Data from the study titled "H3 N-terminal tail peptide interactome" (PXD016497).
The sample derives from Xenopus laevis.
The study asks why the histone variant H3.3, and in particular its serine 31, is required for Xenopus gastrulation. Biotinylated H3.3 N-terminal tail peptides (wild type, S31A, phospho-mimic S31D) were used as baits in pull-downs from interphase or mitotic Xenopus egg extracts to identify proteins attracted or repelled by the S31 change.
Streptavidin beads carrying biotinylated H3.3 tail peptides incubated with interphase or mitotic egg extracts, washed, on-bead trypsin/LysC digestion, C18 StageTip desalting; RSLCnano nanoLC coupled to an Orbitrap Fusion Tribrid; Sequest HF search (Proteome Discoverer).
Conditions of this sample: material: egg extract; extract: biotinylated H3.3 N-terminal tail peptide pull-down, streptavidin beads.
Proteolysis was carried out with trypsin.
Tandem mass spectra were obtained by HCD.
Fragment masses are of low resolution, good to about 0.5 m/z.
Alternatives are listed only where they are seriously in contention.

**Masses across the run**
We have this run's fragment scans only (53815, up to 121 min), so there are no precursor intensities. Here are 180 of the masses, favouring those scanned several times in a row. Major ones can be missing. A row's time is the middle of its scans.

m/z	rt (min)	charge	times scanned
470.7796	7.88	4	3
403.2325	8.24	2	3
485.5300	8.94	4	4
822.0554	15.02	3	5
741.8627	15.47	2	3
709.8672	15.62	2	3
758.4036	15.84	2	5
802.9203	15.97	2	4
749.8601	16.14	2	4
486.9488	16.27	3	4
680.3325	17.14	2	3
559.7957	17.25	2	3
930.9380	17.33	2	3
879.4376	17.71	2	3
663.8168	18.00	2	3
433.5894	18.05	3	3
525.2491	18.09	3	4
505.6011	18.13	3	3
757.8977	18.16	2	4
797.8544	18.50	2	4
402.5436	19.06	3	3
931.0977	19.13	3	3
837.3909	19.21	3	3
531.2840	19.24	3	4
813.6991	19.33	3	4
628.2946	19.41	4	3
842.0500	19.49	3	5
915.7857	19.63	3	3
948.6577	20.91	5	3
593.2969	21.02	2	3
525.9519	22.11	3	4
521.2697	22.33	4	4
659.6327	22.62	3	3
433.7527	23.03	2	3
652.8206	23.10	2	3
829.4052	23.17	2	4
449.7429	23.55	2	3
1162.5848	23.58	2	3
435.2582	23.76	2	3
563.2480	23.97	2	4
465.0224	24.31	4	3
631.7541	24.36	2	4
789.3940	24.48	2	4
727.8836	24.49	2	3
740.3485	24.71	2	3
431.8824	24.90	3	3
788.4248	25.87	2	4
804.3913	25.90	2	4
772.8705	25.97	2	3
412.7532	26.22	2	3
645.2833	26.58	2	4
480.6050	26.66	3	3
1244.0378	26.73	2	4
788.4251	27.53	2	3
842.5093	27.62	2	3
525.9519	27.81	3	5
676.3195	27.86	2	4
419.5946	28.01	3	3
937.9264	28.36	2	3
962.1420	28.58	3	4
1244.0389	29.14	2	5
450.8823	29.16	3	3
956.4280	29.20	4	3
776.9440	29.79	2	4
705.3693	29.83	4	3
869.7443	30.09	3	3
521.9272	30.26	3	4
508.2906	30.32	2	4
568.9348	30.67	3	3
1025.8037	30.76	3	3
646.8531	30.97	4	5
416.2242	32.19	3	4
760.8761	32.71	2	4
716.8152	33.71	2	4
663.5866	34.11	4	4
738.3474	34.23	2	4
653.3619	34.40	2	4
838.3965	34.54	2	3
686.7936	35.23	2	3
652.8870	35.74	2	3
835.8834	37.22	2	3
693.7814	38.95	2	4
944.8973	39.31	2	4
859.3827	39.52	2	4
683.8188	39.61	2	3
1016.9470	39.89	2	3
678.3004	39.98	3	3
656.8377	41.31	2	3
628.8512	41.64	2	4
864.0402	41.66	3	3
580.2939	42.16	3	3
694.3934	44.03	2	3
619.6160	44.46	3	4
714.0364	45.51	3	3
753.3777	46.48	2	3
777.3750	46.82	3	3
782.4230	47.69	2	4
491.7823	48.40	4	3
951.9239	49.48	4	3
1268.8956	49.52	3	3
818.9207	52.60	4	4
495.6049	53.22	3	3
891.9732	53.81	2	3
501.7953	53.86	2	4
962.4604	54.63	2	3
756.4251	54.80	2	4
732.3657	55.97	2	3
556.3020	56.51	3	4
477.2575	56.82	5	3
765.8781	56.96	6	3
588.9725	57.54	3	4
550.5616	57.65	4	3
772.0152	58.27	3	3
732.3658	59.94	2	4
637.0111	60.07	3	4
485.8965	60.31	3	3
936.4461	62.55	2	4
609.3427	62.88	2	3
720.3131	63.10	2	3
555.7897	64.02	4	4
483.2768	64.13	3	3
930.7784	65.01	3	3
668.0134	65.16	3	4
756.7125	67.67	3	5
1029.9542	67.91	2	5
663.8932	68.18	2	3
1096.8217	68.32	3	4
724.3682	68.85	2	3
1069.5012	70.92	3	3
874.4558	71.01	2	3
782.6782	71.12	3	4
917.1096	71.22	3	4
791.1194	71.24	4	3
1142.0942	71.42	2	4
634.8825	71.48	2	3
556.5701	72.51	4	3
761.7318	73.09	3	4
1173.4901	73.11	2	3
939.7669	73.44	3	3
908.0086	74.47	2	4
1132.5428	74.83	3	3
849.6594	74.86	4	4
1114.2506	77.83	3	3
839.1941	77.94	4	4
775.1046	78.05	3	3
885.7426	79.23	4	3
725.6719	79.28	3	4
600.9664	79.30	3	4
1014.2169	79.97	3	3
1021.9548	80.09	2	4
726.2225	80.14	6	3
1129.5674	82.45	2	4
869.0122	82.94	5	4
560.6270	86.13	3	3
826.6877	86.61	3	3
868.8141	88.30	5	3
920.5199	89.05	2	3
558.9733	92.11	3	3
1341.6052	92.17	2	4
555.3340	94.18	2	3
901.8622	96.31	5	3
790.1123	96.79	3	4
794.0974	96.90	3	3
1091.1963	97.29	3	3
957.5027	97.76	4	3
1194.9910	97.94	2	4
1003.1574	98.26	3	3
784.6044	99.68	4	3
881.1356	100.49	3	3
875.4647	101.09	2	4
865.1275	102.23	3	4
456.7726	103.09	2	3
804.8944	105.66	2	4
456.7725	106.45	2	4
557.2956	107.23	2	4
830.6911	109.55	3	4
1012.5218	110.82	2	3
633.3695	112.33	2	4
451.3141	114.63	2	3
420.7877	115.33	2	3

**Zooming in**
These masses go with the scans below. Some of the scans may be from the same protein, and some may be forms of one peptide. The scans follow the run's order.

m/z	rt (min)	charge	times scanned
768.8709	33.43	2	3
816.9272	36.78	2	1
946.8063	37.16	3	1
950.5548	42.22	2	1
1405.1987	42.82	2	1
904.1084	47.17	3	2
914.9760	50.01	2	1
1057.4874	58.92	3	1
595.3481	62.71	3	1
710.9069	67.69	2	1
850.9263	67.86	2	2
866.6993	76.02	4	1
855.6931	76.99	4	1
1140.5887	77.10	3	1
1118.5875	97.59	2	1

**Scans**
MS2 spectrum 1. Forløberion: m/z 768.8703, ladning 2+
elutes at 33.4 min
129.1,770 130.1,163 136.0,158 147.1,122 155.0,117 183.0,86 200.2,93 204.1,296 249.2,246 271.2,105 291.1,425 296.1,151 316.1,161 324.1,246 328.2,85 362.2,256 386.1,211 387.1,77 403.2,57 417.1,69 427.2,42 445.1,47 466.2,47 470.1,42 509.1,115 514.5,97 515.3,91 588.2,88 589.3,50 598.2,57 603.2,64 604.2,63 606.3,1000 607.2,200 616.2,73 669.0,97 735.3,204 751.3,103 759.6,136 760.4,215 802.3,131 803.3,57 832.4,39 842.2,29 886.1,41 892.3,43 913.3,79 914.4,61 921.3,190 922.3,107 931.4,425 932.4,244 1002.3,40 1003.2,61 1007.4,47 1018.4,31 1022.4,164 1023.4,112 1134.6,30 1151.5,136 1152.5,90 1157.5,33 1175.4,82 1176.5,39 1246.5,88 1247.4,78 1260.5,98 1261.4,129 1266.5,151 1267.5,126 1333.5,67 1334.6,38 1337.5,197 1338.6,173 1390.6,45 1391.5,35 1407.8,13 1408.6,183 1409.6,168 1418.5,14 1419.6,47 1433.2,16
Top candidate: KAADETWEPFASGK
ID confidence: firm
Labelled peaks: 129.1 y1-H2O; 147.1 y1; 183.0 b2-NH3; 200.2 b2; 204.1 y2; 271.2 b3; 291.1 y3; 362.2 y4; 386.1 b4; 387.1 b4 13C; 466.2 b8++; 509.1 y5; 588.2 a6 or y6-H2O; 598.2 b6-H2O; 606.3 y6; 607.2 y6 13C; 616.2 b6; 735.3 y7; 759.6 precursor-H2O++; 802.3 b7; 803.3 b7 13C; 913.3 b8-H2O; 921.3 y8; 922.3 y8 13C; 931.4 b8; 932.4 b8 13C; 1022.4 y9; 1023.4 y9 13C; 1134.6 y10-NH3; 1151.5 y10; 1152.5 y10 13C; 1157.5 b10-H2O; 1175.4 b10; 1176.5 b10 13C; 1246.5 b11; 1247.4 b11 13C; 1266.5 y11; 1267.5 y11 13C; 1333.5 b12; 1334.6 b12 13C; 1337.5 y12; 1338.6 y12 13C; 1408.6 y13; 1409.6 y13 13C

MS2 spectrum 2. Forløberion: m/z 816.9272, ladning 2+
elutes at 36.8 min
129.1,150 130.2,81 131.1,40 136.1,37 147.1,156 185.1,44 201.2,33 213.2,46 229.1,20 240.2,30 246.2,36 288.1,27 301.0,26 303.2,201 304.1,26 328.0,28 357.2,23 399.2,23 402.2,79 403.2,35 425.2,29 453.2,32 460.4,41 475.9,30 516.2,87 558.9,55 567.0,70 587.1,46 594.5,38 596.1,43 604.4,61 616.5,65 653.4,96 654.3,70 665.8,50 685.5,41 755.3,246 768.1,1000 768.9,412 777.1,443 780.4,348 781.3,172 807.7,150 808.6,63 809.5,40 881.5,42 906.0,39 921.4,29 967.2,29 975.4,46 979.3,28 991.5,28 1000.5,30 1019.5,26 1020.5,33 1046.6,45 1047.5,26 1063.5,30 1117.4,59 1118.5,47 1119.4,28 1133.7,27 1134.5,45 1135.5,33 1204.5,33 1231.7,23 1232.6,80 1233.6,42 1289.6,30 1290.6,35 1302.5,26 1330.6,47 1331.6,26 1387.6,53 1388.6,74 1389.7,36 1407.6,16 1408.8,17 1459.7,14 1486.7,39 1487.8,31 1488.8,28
Top candidate: VLDAVRGS(+79.97)PAANVGVK
ID confidence: good
Labelled peaks: 129.1 y1-H2O; 147.1 y1; 185.1 a2; 213.2 b2; 229.1 y2-NH3; 246.2 y2; 303.2 y3; 328.0 b3; 399.2 b4; 402.2 y4; 516.2 y5; 604.4 y13-H3PO4++; 653.4 y13++; 654.3 b6; 755.3 y8; 768.1 precursor-H3PO4++; 780.4 b8-H3PO4; 781.3 b8-H3PO4 13C; 807.7 precursor-H2O++; 881.5 y10-H3PO4; 975.4 b9; 979.3 y10; 1019.5 b11-H3PO4; 1133.7 b12-H3PO4; 1231.7 b12; 1232.6 b13-H3PO4; 1233.6 b13-H3PO4 13C; 1289.6 b14-H3PO4; 1330.6 b13; 1331.6 b13 13C; 1387.6 b14; 1388.6 b15-H3PO4; 1389.7 b15-H3PO4 13C; 1486.7 b15; 1487.8 b15 13C

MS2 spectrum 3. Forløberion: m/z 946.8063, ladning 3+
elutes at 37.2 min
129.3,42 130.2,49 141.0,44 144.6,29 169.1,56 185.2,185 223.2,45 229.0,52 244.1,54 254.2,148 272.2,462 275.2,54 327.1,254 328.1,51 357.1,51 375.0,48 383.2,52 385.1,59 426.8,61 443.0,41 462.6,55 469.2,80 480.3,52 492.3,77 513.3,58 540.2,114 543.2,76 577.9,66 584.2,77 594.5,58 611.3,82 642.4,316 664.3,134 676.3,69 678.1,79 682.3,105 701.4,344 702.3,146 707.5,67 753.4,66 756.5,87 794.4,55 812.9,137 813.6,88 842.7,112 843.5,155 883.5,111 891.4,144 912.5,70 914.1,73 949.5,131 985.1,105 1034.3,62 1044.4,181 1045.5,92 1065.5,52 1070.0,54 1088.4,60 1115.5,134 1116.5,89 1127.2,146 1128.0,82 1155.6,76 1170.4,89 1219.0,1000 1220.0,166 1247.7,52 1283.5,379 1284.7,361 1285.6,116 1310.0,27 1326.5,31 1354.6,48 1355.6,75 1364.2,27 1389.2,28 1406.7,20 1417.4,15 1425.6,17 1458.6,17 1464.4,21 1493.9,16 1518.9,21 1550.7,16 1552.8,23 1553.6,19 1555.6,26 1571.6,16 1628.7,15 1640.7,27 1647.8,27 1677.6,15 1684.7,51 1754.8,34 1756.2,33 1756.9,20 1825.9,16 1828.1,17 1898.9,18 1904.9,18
Top candidate: LASMPSGGAVAAAAGGGSAAPAAGGSAAPAEEKK
ID confidence: firm
Labelled peaks: 185.2 b2; 254.2 b3-H2O; 272.2 b3; 275.2 y2; 385.1 b4-H2O; 642.4 y14++; 664.3 b17++; 678.1 y15++; 701.4 y6 or b8; 812.9 y30+++; 842.7 y20++; 843.5 y8; 912.5 y9-H2O; 949.5 y23++; 1044.4 y11; 1045.5 y11 13C; 1115.5 y12; 1116.5 y12 13C; 1155.6 b14; 1170.4 y29++; 1219.0 y30++; 1283.5 y14; 1284.7 y14 13C; 1326.5 b17; 1552.8 y18-NH3; 1754.8 y21; 1825.9 y22

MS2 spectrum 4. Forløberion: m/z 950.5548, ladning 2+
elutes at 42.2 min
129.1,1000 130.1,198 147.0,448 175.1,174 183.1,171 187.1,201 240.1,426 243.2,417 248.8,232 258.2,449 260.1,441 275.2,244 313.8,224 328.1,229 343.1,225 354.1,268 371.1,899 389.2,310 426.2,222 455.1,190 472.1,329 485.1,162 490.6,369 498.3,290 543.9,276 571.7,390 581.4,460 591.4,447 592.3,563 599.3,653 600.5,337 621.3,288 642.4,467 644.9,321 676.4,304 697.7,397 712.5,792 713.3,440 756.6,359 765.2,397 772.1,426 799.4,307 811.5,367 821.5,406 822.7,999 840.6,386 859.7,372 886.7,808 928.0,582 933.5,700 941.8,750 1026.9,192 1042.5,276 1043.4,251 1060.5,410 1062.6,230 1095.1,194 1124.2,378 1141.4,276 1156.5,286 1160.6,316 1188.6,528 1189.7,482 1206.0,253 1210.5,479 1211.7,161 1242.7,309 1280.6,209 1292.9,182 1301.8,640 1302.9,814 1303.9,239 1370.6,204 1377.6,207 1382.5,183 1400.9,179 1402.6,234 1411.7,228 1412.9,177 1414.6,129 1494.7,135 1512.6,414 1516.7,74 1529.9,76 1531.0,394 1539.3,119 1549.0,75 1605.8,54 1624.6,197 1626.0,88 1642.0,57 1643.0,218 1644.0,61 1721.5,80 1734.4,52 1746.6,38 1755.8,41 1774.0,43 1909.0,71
Top candidate: KEIEVLKEQIVTTEIK
ID confidence: firm
Labelled peaks: 129.1 y1-H2O; 147.0 y1; 240.1 b2-H2O; 258.2 b2; 260.1 y2; 343.1 a3; 354.1 b3-NH3; 371.1 b3; 389.2 y3; 581.4 b5-H2O; 591.4 y5; 599.3 b5; 600.5 b5 13C; 712.5 b6; 713.3 b6 13C; 756.6 b13++ or y13-H2O++; 840.6 b7; 886.7 y15++; 941.8 precursor-H2O++; 1042.5 y9-H2O; 1060.5 y9; 1188.6 y10; 1189.7 y10 13C; 1210.5 b10; 1211.7 b10 13C; 1301.8 y11; 1400.9 y12; 1529.9 y13; 1643.0 y14; 1644.0 y14 13C

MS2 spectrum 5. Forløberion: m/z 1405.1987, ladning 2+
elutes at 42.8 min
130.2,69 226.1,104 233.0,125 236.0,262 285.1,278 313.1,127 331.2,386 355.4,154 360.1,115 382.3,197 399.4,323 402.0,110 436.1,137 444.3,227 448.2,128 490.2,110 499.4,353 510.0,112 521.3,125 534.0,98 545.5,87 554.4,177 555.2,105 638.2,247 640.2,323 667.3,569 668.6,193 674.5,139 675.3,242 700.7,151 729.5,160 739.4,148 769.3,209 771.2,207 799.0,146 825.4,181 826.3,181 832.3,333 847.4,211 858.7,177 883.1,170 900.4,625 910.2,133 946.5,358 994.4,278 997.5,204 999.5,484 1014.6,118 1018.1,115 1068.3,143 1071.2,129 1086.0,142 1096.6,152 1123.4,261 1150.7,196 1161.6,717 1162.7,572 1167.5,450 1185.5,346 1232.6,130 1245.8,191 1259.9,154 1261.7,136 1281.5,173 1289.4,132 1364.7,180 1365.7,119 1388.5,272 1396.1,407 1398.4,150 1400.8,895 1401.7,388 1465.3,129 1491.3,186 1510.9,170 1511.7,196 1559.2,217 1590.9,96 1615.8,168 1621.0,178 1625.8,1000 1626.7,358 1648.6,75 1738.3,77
Top candidate: IGNPQPYNDGQPQPAAPAPASAPAPAPSK
ID confidence: firm
Labelled peaks: 130.2 y1-NH3; 285.1 b3; 313.1 y3-H2O; 331.2 y3; 382.3 b4; 499.4 y5; 667.3 y7; 825.4 y9; 999.5 b9; 1150.7 y24++; 1161.6 y13; 1162.7 y13 13C; 1167.5 b11-NH3; 1232.6 y14; 1281.5 b12; 1396.1 precursor-H2O++; 1400.8 y16; 1401.7 y16 13C; 1625.8 y18; 1626.7 y18 13C; 1648.6 b16

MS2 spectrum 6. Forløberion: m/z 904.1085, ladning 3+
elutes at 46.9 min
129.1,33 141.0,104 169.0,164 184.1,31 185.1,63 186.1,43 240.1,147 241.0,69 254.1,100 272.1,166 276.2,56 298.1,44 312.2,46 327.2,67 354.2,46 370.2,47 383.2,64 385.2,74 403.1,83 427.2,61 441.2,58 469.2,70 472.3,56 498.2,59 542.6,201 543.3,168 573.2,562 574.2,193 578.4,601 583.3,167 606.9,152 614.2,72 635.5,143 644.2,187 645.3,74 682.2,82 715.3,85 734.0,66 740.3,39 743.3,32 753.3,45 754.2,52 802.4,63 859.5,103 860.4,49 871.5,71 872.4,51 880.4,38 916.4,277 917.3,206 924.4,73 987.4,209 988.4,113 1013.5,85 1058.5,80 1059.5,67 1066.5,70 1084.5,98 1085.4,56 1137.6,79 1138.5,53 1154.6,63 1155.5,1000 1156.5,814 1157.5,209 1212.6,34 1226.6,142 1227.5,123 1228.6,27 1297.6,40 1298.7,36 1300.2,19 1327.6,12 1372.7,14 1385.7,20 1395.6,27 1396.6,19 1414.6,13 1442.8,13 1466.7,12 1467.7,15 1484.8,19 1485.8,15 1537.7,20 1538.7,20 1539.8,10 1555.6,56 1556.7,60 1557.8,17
Compared with scan 3, this peptide measures about 128.09 Da lighter. The peaks in common include scan 3's b2 and b3. Shifted by that mass, divided by the ion's charge: scan 3's y8 to 715.3 (y7 here), y11 to 916.4 (y10 here), y12 to 987.4 (y11 here), y30++ to 1154.6 (y29++ here).
Top candidate: LASMPSGGAVAAAAGGGSAAPAAGGSAAPAEEK
ID confidence: firm
Labelled peaks: 129.1 y1-H2O; 185.1 b2; 254.1 b3-H2O; 272.1 b3; 276.2 y2; 385.2 b4-H2O; 403.1 b4; 542.6 b13++; 573.2 y5; 574.2 y5 13C; 578.4 y13++ or b14++; 606.9 b15++; 635.5 b16++; 644.2 y6 or b7; 715.3 y7; 754.2 b9-H2O; 802.4 y8; 859.5 y9; 860.4 y9 13C; 871.5 b10; 872.4 b10 13C; 916.4 y10; 917.3 y10 13C; 924.4 b11-H2O; 987.4 y11; 988.4 y11 13C; 1013.5 b12; 1058.5 y12; 1059.5 y12 13C; 1066.5 b13-H2O; 1084.5 b13; 1085.4 b13 13C; 1154.6 y29++; 1155.5 y13 or b14; 1212.6 b15; 1226.6 y14; 1227.5 y14 13C; 1297.6 y15; 1298.7 y15 13C; 1395.6 b18-H2O; 1396.6 b18-H2O 13C

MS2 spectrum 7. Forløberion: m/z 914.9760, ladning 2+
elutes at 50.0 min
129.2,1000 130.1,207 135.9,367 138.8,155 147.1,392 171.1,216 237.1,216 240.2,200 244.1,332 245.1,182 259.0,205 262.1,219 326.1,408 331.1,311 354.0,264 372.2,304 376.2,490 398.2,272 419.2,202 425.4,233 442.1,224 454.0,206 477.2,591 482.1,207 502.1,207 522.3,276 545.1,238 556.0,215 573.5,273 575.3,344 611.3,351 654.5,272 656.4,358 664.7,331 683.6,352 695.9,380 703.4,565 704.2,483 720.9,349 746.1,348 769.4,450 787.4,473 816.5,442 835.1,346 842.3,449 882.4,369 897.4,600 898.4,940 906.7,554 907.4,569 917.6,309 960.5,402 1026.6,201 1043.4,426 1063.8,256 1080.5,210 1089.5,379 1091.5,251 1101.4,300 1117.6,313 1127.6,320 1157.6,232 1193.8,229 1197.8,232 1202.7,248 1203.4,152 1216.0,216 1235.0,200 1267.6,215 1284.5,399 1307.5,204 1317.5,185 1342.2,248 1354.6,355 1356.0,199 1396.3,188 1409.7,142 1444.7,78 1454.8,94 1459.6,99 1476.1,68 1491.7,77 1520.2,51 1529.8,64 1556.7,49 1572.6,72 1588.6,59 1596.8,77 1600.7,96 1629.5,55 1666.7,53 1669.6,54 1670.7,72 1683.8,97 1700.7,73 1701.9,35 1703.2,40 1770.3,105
Top candidate: KTWEQIQPDLLTNDK
ID confidence: firm
Labelled peaks: 147.1 y1; 262.1 y2; 376.2 y3; 398.2 b3-H2O; 477.2 y4; 522.3 y9++; 545.1 b4; 703.4 y6; 769.4 b6-NH3; 897.4 b7-NH3 or y8-H2O; 1043.4 y9; 1267.6 y11-NH3; 1284.5 y11; 1683.8 y14-NH3; 1700.7 y14; 1701.9 y14 13C

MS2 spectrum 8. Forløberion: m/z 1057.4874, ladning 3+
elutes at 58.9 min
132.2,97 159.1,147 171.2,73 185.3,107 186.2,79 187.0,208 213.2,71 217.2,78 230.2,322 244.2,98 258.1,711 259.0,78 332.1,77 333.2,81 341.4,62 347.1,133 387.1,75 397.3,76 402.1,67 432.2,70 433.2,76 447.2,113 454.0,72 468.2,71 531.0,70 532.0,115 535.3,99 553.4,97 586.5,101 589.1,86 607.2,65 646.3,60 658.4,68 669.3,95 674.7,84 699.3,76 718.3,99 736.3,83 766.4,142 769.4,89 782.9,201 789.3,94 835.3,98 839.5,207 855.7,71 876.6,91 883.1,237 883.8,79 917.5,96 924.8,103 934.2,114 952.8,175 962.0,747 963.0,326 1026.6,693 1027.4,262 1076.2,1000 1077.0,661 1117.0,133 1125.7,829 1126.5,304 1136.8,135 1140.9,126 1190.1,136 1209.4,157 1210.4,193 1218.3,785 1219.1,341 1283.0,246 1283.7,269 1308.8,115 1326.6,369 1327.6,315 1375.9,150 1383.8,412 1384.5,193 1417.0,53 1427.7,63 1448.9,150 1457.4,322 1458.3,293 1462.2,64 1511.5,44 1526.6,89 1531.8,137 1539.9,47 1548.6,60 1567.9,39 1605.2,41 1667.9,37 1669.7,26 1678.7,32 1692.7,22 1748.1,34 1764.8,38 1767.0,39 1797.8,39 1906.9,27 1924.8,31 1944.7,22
Top candidate: AWFDSEGQVVEGTSISESRGGGTGGGNTNWK
ID confidence: firm
Labelled peaks: 159.1 imm(W); 230.2 a2; 258.1 b2; 333.2 y2; 387.1 b3-H2O; 447.2 y3; 553.4 y12++; 589.1 y18+++ or b5-H2O; 607.2 b5; 718.3 b6-H2O; 736.3 b6; 782.9 y16++; 839.5 y17++; 855.7 y26+++; 883.1 y18++; 917.5 y9-NH3; 962.0 y20++; 1026.6 y21++; 1076.2 y22++; 1117.0 y23-NH3++ or y23-H2O++; 1125.7 y23++; 1218.3 y25++; 1283.0 y26++; 1383.8 y28++; 1457.4 y29++; 1764.8 y18

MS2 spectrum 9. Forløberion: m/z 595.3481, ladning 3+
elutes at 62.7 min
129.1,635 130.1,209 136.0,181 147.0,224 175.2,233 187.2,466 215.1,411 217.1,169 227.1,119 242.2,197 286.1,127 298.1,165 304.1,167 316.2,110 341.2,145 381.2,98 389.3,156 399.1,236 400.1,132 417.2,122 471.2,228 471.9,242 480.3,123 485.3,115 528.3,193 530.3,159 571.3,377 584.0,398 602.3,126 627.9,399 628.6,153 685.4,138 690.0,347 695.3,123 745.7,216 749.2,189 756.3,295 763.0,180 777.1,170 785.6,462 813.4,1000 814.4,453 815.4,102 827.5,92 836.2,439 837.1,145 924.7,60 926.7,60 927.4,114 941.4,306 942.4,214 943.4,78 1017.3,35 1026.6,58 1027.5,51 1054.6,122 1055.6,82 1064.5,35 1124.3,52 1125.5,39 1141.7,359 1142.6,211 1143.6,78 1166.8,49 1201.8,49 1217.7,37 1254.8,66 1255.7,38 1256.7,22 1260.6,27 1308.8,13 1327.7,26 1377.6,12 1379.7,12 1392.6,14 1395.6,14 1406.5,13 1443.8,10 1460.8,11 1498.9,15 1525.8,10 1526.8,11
Top candidate: ITDSLISLKGPNSIIGR
ID confidence: firm
Labelled peaks: 175.2 y1; 187.2 a2; 215.1 b2; 381.2 y11+++; 417.2 b4; 471.2 y9++; 528.3 y5-NH3 or y10++; 530.3 b5; 571.3 y11++; 627.9 y12++; 756.3 y7; 777.1 b15++; 785.6 y15++; 813.4 y8; 814.4 y8 13C; 827.5 y16-NH3++ or y16-H2O++; 836.2 y16++; 941.4 y9; 942.4 y9 13C; 1054.6 y10; 1055.6 y10 13C; 1141.7 y11; 1142.6 y11 13C; 1254.8 y12; 1255.7 y12 13C

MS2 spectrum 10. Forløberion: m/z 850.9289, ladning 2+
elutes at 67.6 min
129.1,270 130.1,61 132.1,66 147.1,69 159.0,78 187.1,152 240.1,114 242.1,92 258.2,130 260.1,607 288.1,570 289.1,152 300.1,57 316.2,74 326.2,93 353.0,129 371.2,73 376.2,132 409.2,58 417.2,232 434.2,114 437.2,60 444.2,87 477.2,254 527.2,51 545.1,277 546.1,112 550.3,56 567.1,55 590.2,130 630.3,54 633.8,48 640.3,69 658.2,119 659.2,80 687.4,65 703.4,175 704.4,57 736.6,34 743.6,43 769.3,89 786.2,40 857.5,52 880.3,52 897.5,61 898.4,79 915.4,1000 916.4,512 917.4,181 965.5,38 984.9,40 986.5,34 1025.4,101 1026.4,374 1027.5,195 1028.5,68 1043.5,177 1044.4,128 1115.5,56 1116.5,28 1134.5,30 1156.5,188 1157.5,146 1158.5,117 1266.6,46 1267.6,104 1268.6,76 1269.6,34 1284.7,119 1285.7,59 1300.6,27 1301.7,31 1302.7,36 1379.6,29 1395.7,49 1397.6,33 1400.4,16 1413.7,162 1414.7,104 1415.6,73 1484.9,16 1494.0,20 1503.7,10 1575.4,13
Compared with scan 7, this peptide measures about 128.09 Da lighter. The peaks in common include scan 7's y1, y3, y4, y6, y9 and y11. Shifted by that mass: scan 7's b4 to 417.2 (b3 here).
Top candidate: TWEQIQPDLLTNDK
ID confidence: firm
Labelled peaks: 129.1 y1-H2O; 147.1 y1; 159.0 imm(W); 260.1 a2; 288.1 b2; 376.2 y3; 417.2 b3; 477.2 y4; 527.2 b4-H2O; 545.1 b4; 546.1 b4 13C; 590.2 y5; 630.3 a5; 640.3 b5-H2O; 658.2 b5; 703.4 y6; 704.4 y6 13C; 769.3 b6-NH3; 786.2 b6; 897.5 y8-H2O; 898.4 y8-NH3; 915.4 y8; 916.4 y8 13C; 1025.4 y9-H2O; 1026.4 y9-NH3; 1027.5 y9-NH3 13C; 1043.5 y9; 1044.4 y9 13C; 1156.5 y10; 1157.5 y10 13C; 1266.6 y11-H2O; 1267.6 y11-NH3; 1268.6 y11-NH3 13C; 1284.7 y11; 1285.7 y11 13C; 1395.7 y12-H2O; 1413.7 y12; 1414.7 y12 13C

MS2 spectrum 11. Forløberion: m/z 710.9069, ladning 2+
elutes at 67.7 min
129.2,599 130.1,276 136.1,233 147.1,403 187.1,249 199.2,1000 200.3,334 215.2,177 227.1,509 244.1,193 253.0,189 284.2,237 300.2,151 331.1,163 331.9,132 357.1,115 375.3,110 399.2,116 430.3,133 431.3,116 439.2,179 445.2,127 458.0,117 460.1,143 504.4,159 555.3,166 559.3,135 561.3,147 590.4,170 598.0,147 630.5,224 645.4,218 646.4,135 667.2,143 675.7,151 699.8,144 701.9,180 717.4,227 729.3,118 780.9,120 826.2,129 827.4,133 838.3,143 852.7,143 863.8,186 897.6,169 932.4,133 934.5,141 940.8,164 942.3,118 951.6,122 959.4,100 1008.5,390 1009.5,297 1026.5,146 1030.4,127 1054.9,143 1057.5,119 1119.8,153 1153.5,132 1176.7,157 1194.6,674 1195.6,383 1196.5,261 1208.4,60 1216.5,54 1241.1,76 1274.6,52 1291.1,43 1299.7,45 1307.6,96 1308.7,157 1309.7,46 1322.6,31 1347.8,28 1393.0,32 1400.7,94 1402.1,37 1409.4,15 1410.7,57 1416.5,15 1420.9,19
Top candidate: ILGEGSFSTVVLAK
ID confidence: firm
Labelled peaks: 129.2 y1-H2O; 147.1 y1; 199.2 a2; 227.1 b2; 284.2 b3; 331.1 y3; 430.3 y4; 598.0 y12++; 630.5 y6; 701.9 precursor-H2O++; 717.4 y7; 934.5 y9-NH3; 951.6 y9; 1008.5 y10; 1009.5 y10 13C; 1194.6 y12; 1195.6 y12 13C; 1274.6 b13; 1307.6 y13

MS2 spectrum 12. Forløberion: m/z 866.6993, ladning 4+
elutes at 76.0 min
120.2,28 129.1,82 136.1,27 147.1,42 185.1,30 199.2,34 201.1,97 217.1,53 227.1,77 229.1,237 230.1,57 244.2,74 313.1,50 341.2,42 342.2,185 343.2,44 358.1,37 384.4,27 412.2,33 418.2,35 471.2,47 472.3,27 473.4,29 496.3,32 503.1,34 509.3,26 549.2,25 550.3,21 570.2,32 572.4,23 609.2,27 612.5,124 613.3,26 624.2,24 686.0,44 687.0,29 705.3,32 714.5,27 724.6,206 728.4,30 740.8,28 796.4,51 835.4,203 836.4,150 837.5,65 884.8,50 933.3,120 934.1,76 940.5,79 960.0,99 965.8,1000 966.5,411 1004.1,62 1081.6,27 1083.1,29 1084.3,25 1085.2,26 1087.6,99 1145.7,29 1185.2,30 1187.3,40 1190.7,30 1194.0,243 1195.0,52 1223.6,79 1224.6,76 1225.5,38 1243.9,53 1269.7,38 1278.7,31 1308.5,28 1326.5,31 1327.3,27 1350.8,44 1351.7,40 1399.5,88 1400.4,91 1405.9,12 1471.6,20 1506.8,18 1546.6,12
Top candidate: VEILDPPSGAVPGDRITFQTFPGEPDKELNPK
ID confidence: firm
Labelled peaks: 129.1 y1-H2O; 147.1 y1; 201.1 a2; 227.1 y2-NH3; 229.1 b2; 244.2 y2; 341.2 y3-NH3; 342.2 b3; 358.1 y3; 471.2 y4; 612.5 y11++; 686.0 y12++; 728.4 y6; 933.3 b18++ or y26+++; 940.5 y8; 965.8 y27+++; 1194.0 y21++; 1223.6 y11; 1224.6 y11 13C; 1278.7 y23++; 1350.8 y25++; 1399.5 y26++; 1471.6 y13

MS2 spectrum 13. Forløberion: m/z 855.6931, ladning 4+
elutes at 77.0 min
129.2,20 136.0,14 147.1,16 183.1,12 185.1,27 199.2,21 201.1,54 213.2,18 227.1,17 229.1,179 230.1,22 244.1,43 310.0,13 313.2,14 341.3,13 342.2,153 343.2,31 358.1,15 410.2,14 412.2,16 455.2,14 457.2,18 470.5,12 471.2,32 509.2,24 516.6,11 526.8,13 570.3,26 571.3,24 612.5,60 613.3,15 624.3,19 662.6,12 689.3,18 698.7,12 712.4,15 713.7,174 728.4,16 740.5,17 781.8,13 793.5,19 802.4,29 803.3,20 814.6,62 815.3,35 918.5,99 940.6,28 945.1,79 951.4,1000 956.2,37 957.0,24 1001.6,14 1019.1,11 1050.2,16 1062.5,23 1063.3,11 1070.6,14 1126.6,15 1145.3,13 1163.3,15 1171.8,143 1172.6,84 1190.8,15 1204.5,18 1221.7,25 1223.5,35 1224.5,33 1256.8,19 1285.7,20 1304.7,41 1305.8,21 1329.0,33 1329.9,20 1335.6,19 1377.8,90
Top candidate: VEILDPPSGAVPGDRITFQGFPGEPDKELNPK
ID confidence: firm
Labelled peaks: 201.1 a2; 229.1 b2; 244.1 y2; 342.2 b3; 471.2 y4; 570.3 b5; 612.5 y11++; 814.6 y22+++; 918.5 y26+++; 940.6 y8; 1171.8 y21++; 1223.5 y11; 1224.5 y11 13C

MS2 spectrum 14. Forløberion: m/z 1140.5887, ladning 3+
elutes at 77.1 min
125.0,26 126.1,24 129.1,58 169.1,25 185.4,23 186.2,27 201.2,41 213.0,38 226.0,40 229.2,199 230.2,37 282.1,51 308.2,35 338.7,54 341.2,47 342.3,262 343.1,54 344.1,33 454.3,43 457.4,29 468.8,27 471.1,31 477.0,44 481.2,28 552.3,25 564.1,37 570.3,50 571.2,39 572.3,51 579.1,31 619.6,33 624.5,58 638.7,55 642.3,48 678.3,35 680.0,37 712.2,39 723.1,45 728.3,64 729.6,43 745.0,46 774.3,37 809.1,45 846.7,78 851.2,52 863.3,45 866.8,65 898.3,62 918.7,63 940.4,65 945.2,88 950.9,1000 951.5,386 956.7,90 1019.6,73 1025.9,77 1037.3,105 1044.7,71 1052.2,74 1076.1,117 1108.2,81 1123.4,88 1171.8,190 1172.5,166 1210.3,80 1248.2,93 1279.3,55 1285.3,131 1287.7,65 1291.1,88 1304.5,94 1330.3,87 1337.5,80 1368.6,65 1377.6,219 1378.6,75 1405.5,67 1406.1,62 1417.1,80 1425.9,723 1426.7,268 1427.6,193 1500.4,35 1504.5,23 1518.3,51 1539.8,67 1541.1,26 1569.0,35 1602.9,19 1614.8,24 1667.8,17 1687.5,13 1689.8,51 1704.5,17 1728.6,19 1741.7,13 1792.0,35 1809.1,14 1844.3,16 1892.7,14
Same neutral mass as scan 13, in a different charge state and at about the same time. The peaks in common include scan 13's b2, b3, b5, y8 and y21++.
Top candidate: VEILDPPSGAVPGDRITFQGFPGEPDKELNPK
ID confidence: good
Labelled peaks: 129.1 y1-H2O; 201.2 a2; 229.2 b2; 341.2 y3-NH3; 342.3 b3; 454.3 y4-NH3; 552.3 b5-H2O; 570.3 b5; 940.4 y8; 945.2 y27-H2O+++ or y27-NH3+++; 950.9 y27+++; 1037.3 y18++; 1123.4 y20++; 1171.8 y21++; 1285.3 y24++; 1377.6 y26++; 1417.1 y27-H2O++ or y27-NH3++; 1425.9 y27++; 1539.8 y29++

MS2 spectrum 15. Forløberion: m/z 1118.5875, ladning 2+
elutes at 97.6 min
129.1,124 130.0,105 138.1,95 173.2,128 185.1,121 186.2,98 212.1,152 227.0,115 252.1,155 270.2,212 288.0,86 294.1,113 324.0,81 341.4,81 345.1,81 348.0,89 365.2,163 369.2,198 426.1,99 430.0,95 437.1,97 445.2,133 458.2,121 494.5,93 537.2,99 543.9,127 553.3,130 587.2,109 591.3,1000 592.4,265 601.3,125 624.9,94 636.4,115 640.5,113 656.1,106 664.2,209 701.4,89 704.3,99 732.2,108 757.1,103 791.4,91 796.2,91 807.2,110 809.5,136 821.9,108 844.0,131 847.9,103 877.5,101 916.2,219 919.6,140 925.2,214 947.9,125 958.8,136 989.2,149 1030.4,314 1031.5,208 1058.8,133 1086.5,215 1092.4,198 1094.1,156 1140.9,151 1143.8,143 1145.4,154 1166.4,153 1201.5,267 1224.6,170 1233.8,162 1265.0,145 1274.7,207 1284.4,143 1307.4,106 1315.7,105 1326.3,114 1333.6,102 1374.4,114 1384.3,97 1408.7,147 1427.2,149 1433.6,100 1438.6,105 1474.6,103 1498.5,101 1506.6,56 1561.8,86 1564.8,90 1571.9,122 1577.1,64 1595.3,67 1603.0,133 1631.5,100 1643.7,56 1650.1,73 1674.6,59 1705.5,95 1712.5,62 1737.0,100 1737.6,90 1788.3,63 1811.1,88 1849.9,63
Top candidate: SLSVLSSSTVMINPDIPEAFK selected as M+1
ID confidence: firm
Labelled peaks: 129.1 y1-H2O; 173.2 a2; 270.2 b3-H2O; 288.0 b3; 294.1 y2; 365.2 y3; 369.2 b4-H2O; 587.2 b6; 591.3 y5; 592.4 y5 13C; 704.3 y6; 925.2 y17++; 1030.4 y9; 1031.5 y9 13C; 1092.4 b11; 1143.8 y10; 1274.7 y11; 1474.6 y13; 1561.8 y14

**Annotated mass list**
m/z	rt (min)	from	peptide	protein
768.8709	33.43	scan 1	KAADETWEPFASGK	TTR of Bos taurus, a contaminant
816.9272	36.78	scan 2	VLDAVRGS(+79.97)PAANVGVK	TTR of Bos taurus, a contaminant
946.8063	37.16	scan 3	LASMPSGGAVAAAAGGGSAAPAAGGSAAPAEEKK	rplp2.S
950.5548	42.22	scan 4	KEIEVLKEQIVTTEIK	aimp1.S
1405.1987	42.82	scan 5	IGNPQPYNDGQPQPAAPAPASAPAPAPSK	rpa1
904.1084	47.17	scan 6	LASMPSGGAVAAAAGGGSAAPAAGGSAAPAEEK	rplp2.S
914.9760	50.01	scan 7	KTWEQIQPDLLTNDK	aimp1.S
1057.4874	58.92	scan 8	AWFDSEGQVVEGTSISESRGGGTGGGNTNWK	rpa1
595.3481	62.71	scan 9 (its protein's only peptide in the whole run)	ITDSLISLKGPNSIIGR	sod1-b (rests on one peptide)
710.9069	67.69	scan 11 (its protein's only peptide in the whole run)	ILGEGSFSTVVLAK	3-phosphoinositide-dependent protein kinase 1 (A0A974C027) (rests on one peptide)
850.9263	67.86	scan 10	TWEQIQPDLLTNDK	aimp1.S
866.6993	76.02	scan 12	VEILDPPSGAVPGDRITFQTFPGEPDKELNPK	a variant or close relative of aimp1.S
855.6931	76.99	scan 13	VEILDPPSGAVPGDRITFQGFPGEPDKELNPK	aimp1.S
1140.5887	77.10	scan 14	VEILDPPSGAVPGDRITFQGFPGEPDKELNPK	aimp1.S
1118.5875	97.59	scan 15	SLSVLSSSTVMINPDIPEAFK selected as M+1	rpa1

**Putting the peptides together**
- Scans 1 and 2: 2 peptides of Transthyretin (TTR, O46375, Bos taurus), a common contaminant. These scans cover residues 36-51 and 55-68 of its 147 residues.
- Scans 3 and 6: 2 peptides of Large ribosomal subunit protein P2 (rplp2.S, Q6GQC6). These scans cover residues 62-95 of its 115 residues.
- Scans 4, 7, 10, 12, 13 and 14: 5 peptides of Aminoacyl tRNA synthetase complex-interacting multifunctional protein 1 S homeolog isoform X1 (aimp1.S, A0A8J0TR51) or of its close relatives.
- Scans 5, 8 and 15: 3 peptides of Replication protein A 70 kDa DNA-binding subunit (rpa1, Q01588). These scans cover residues 112-140, 381-401 and 404-434 of its 609 residues.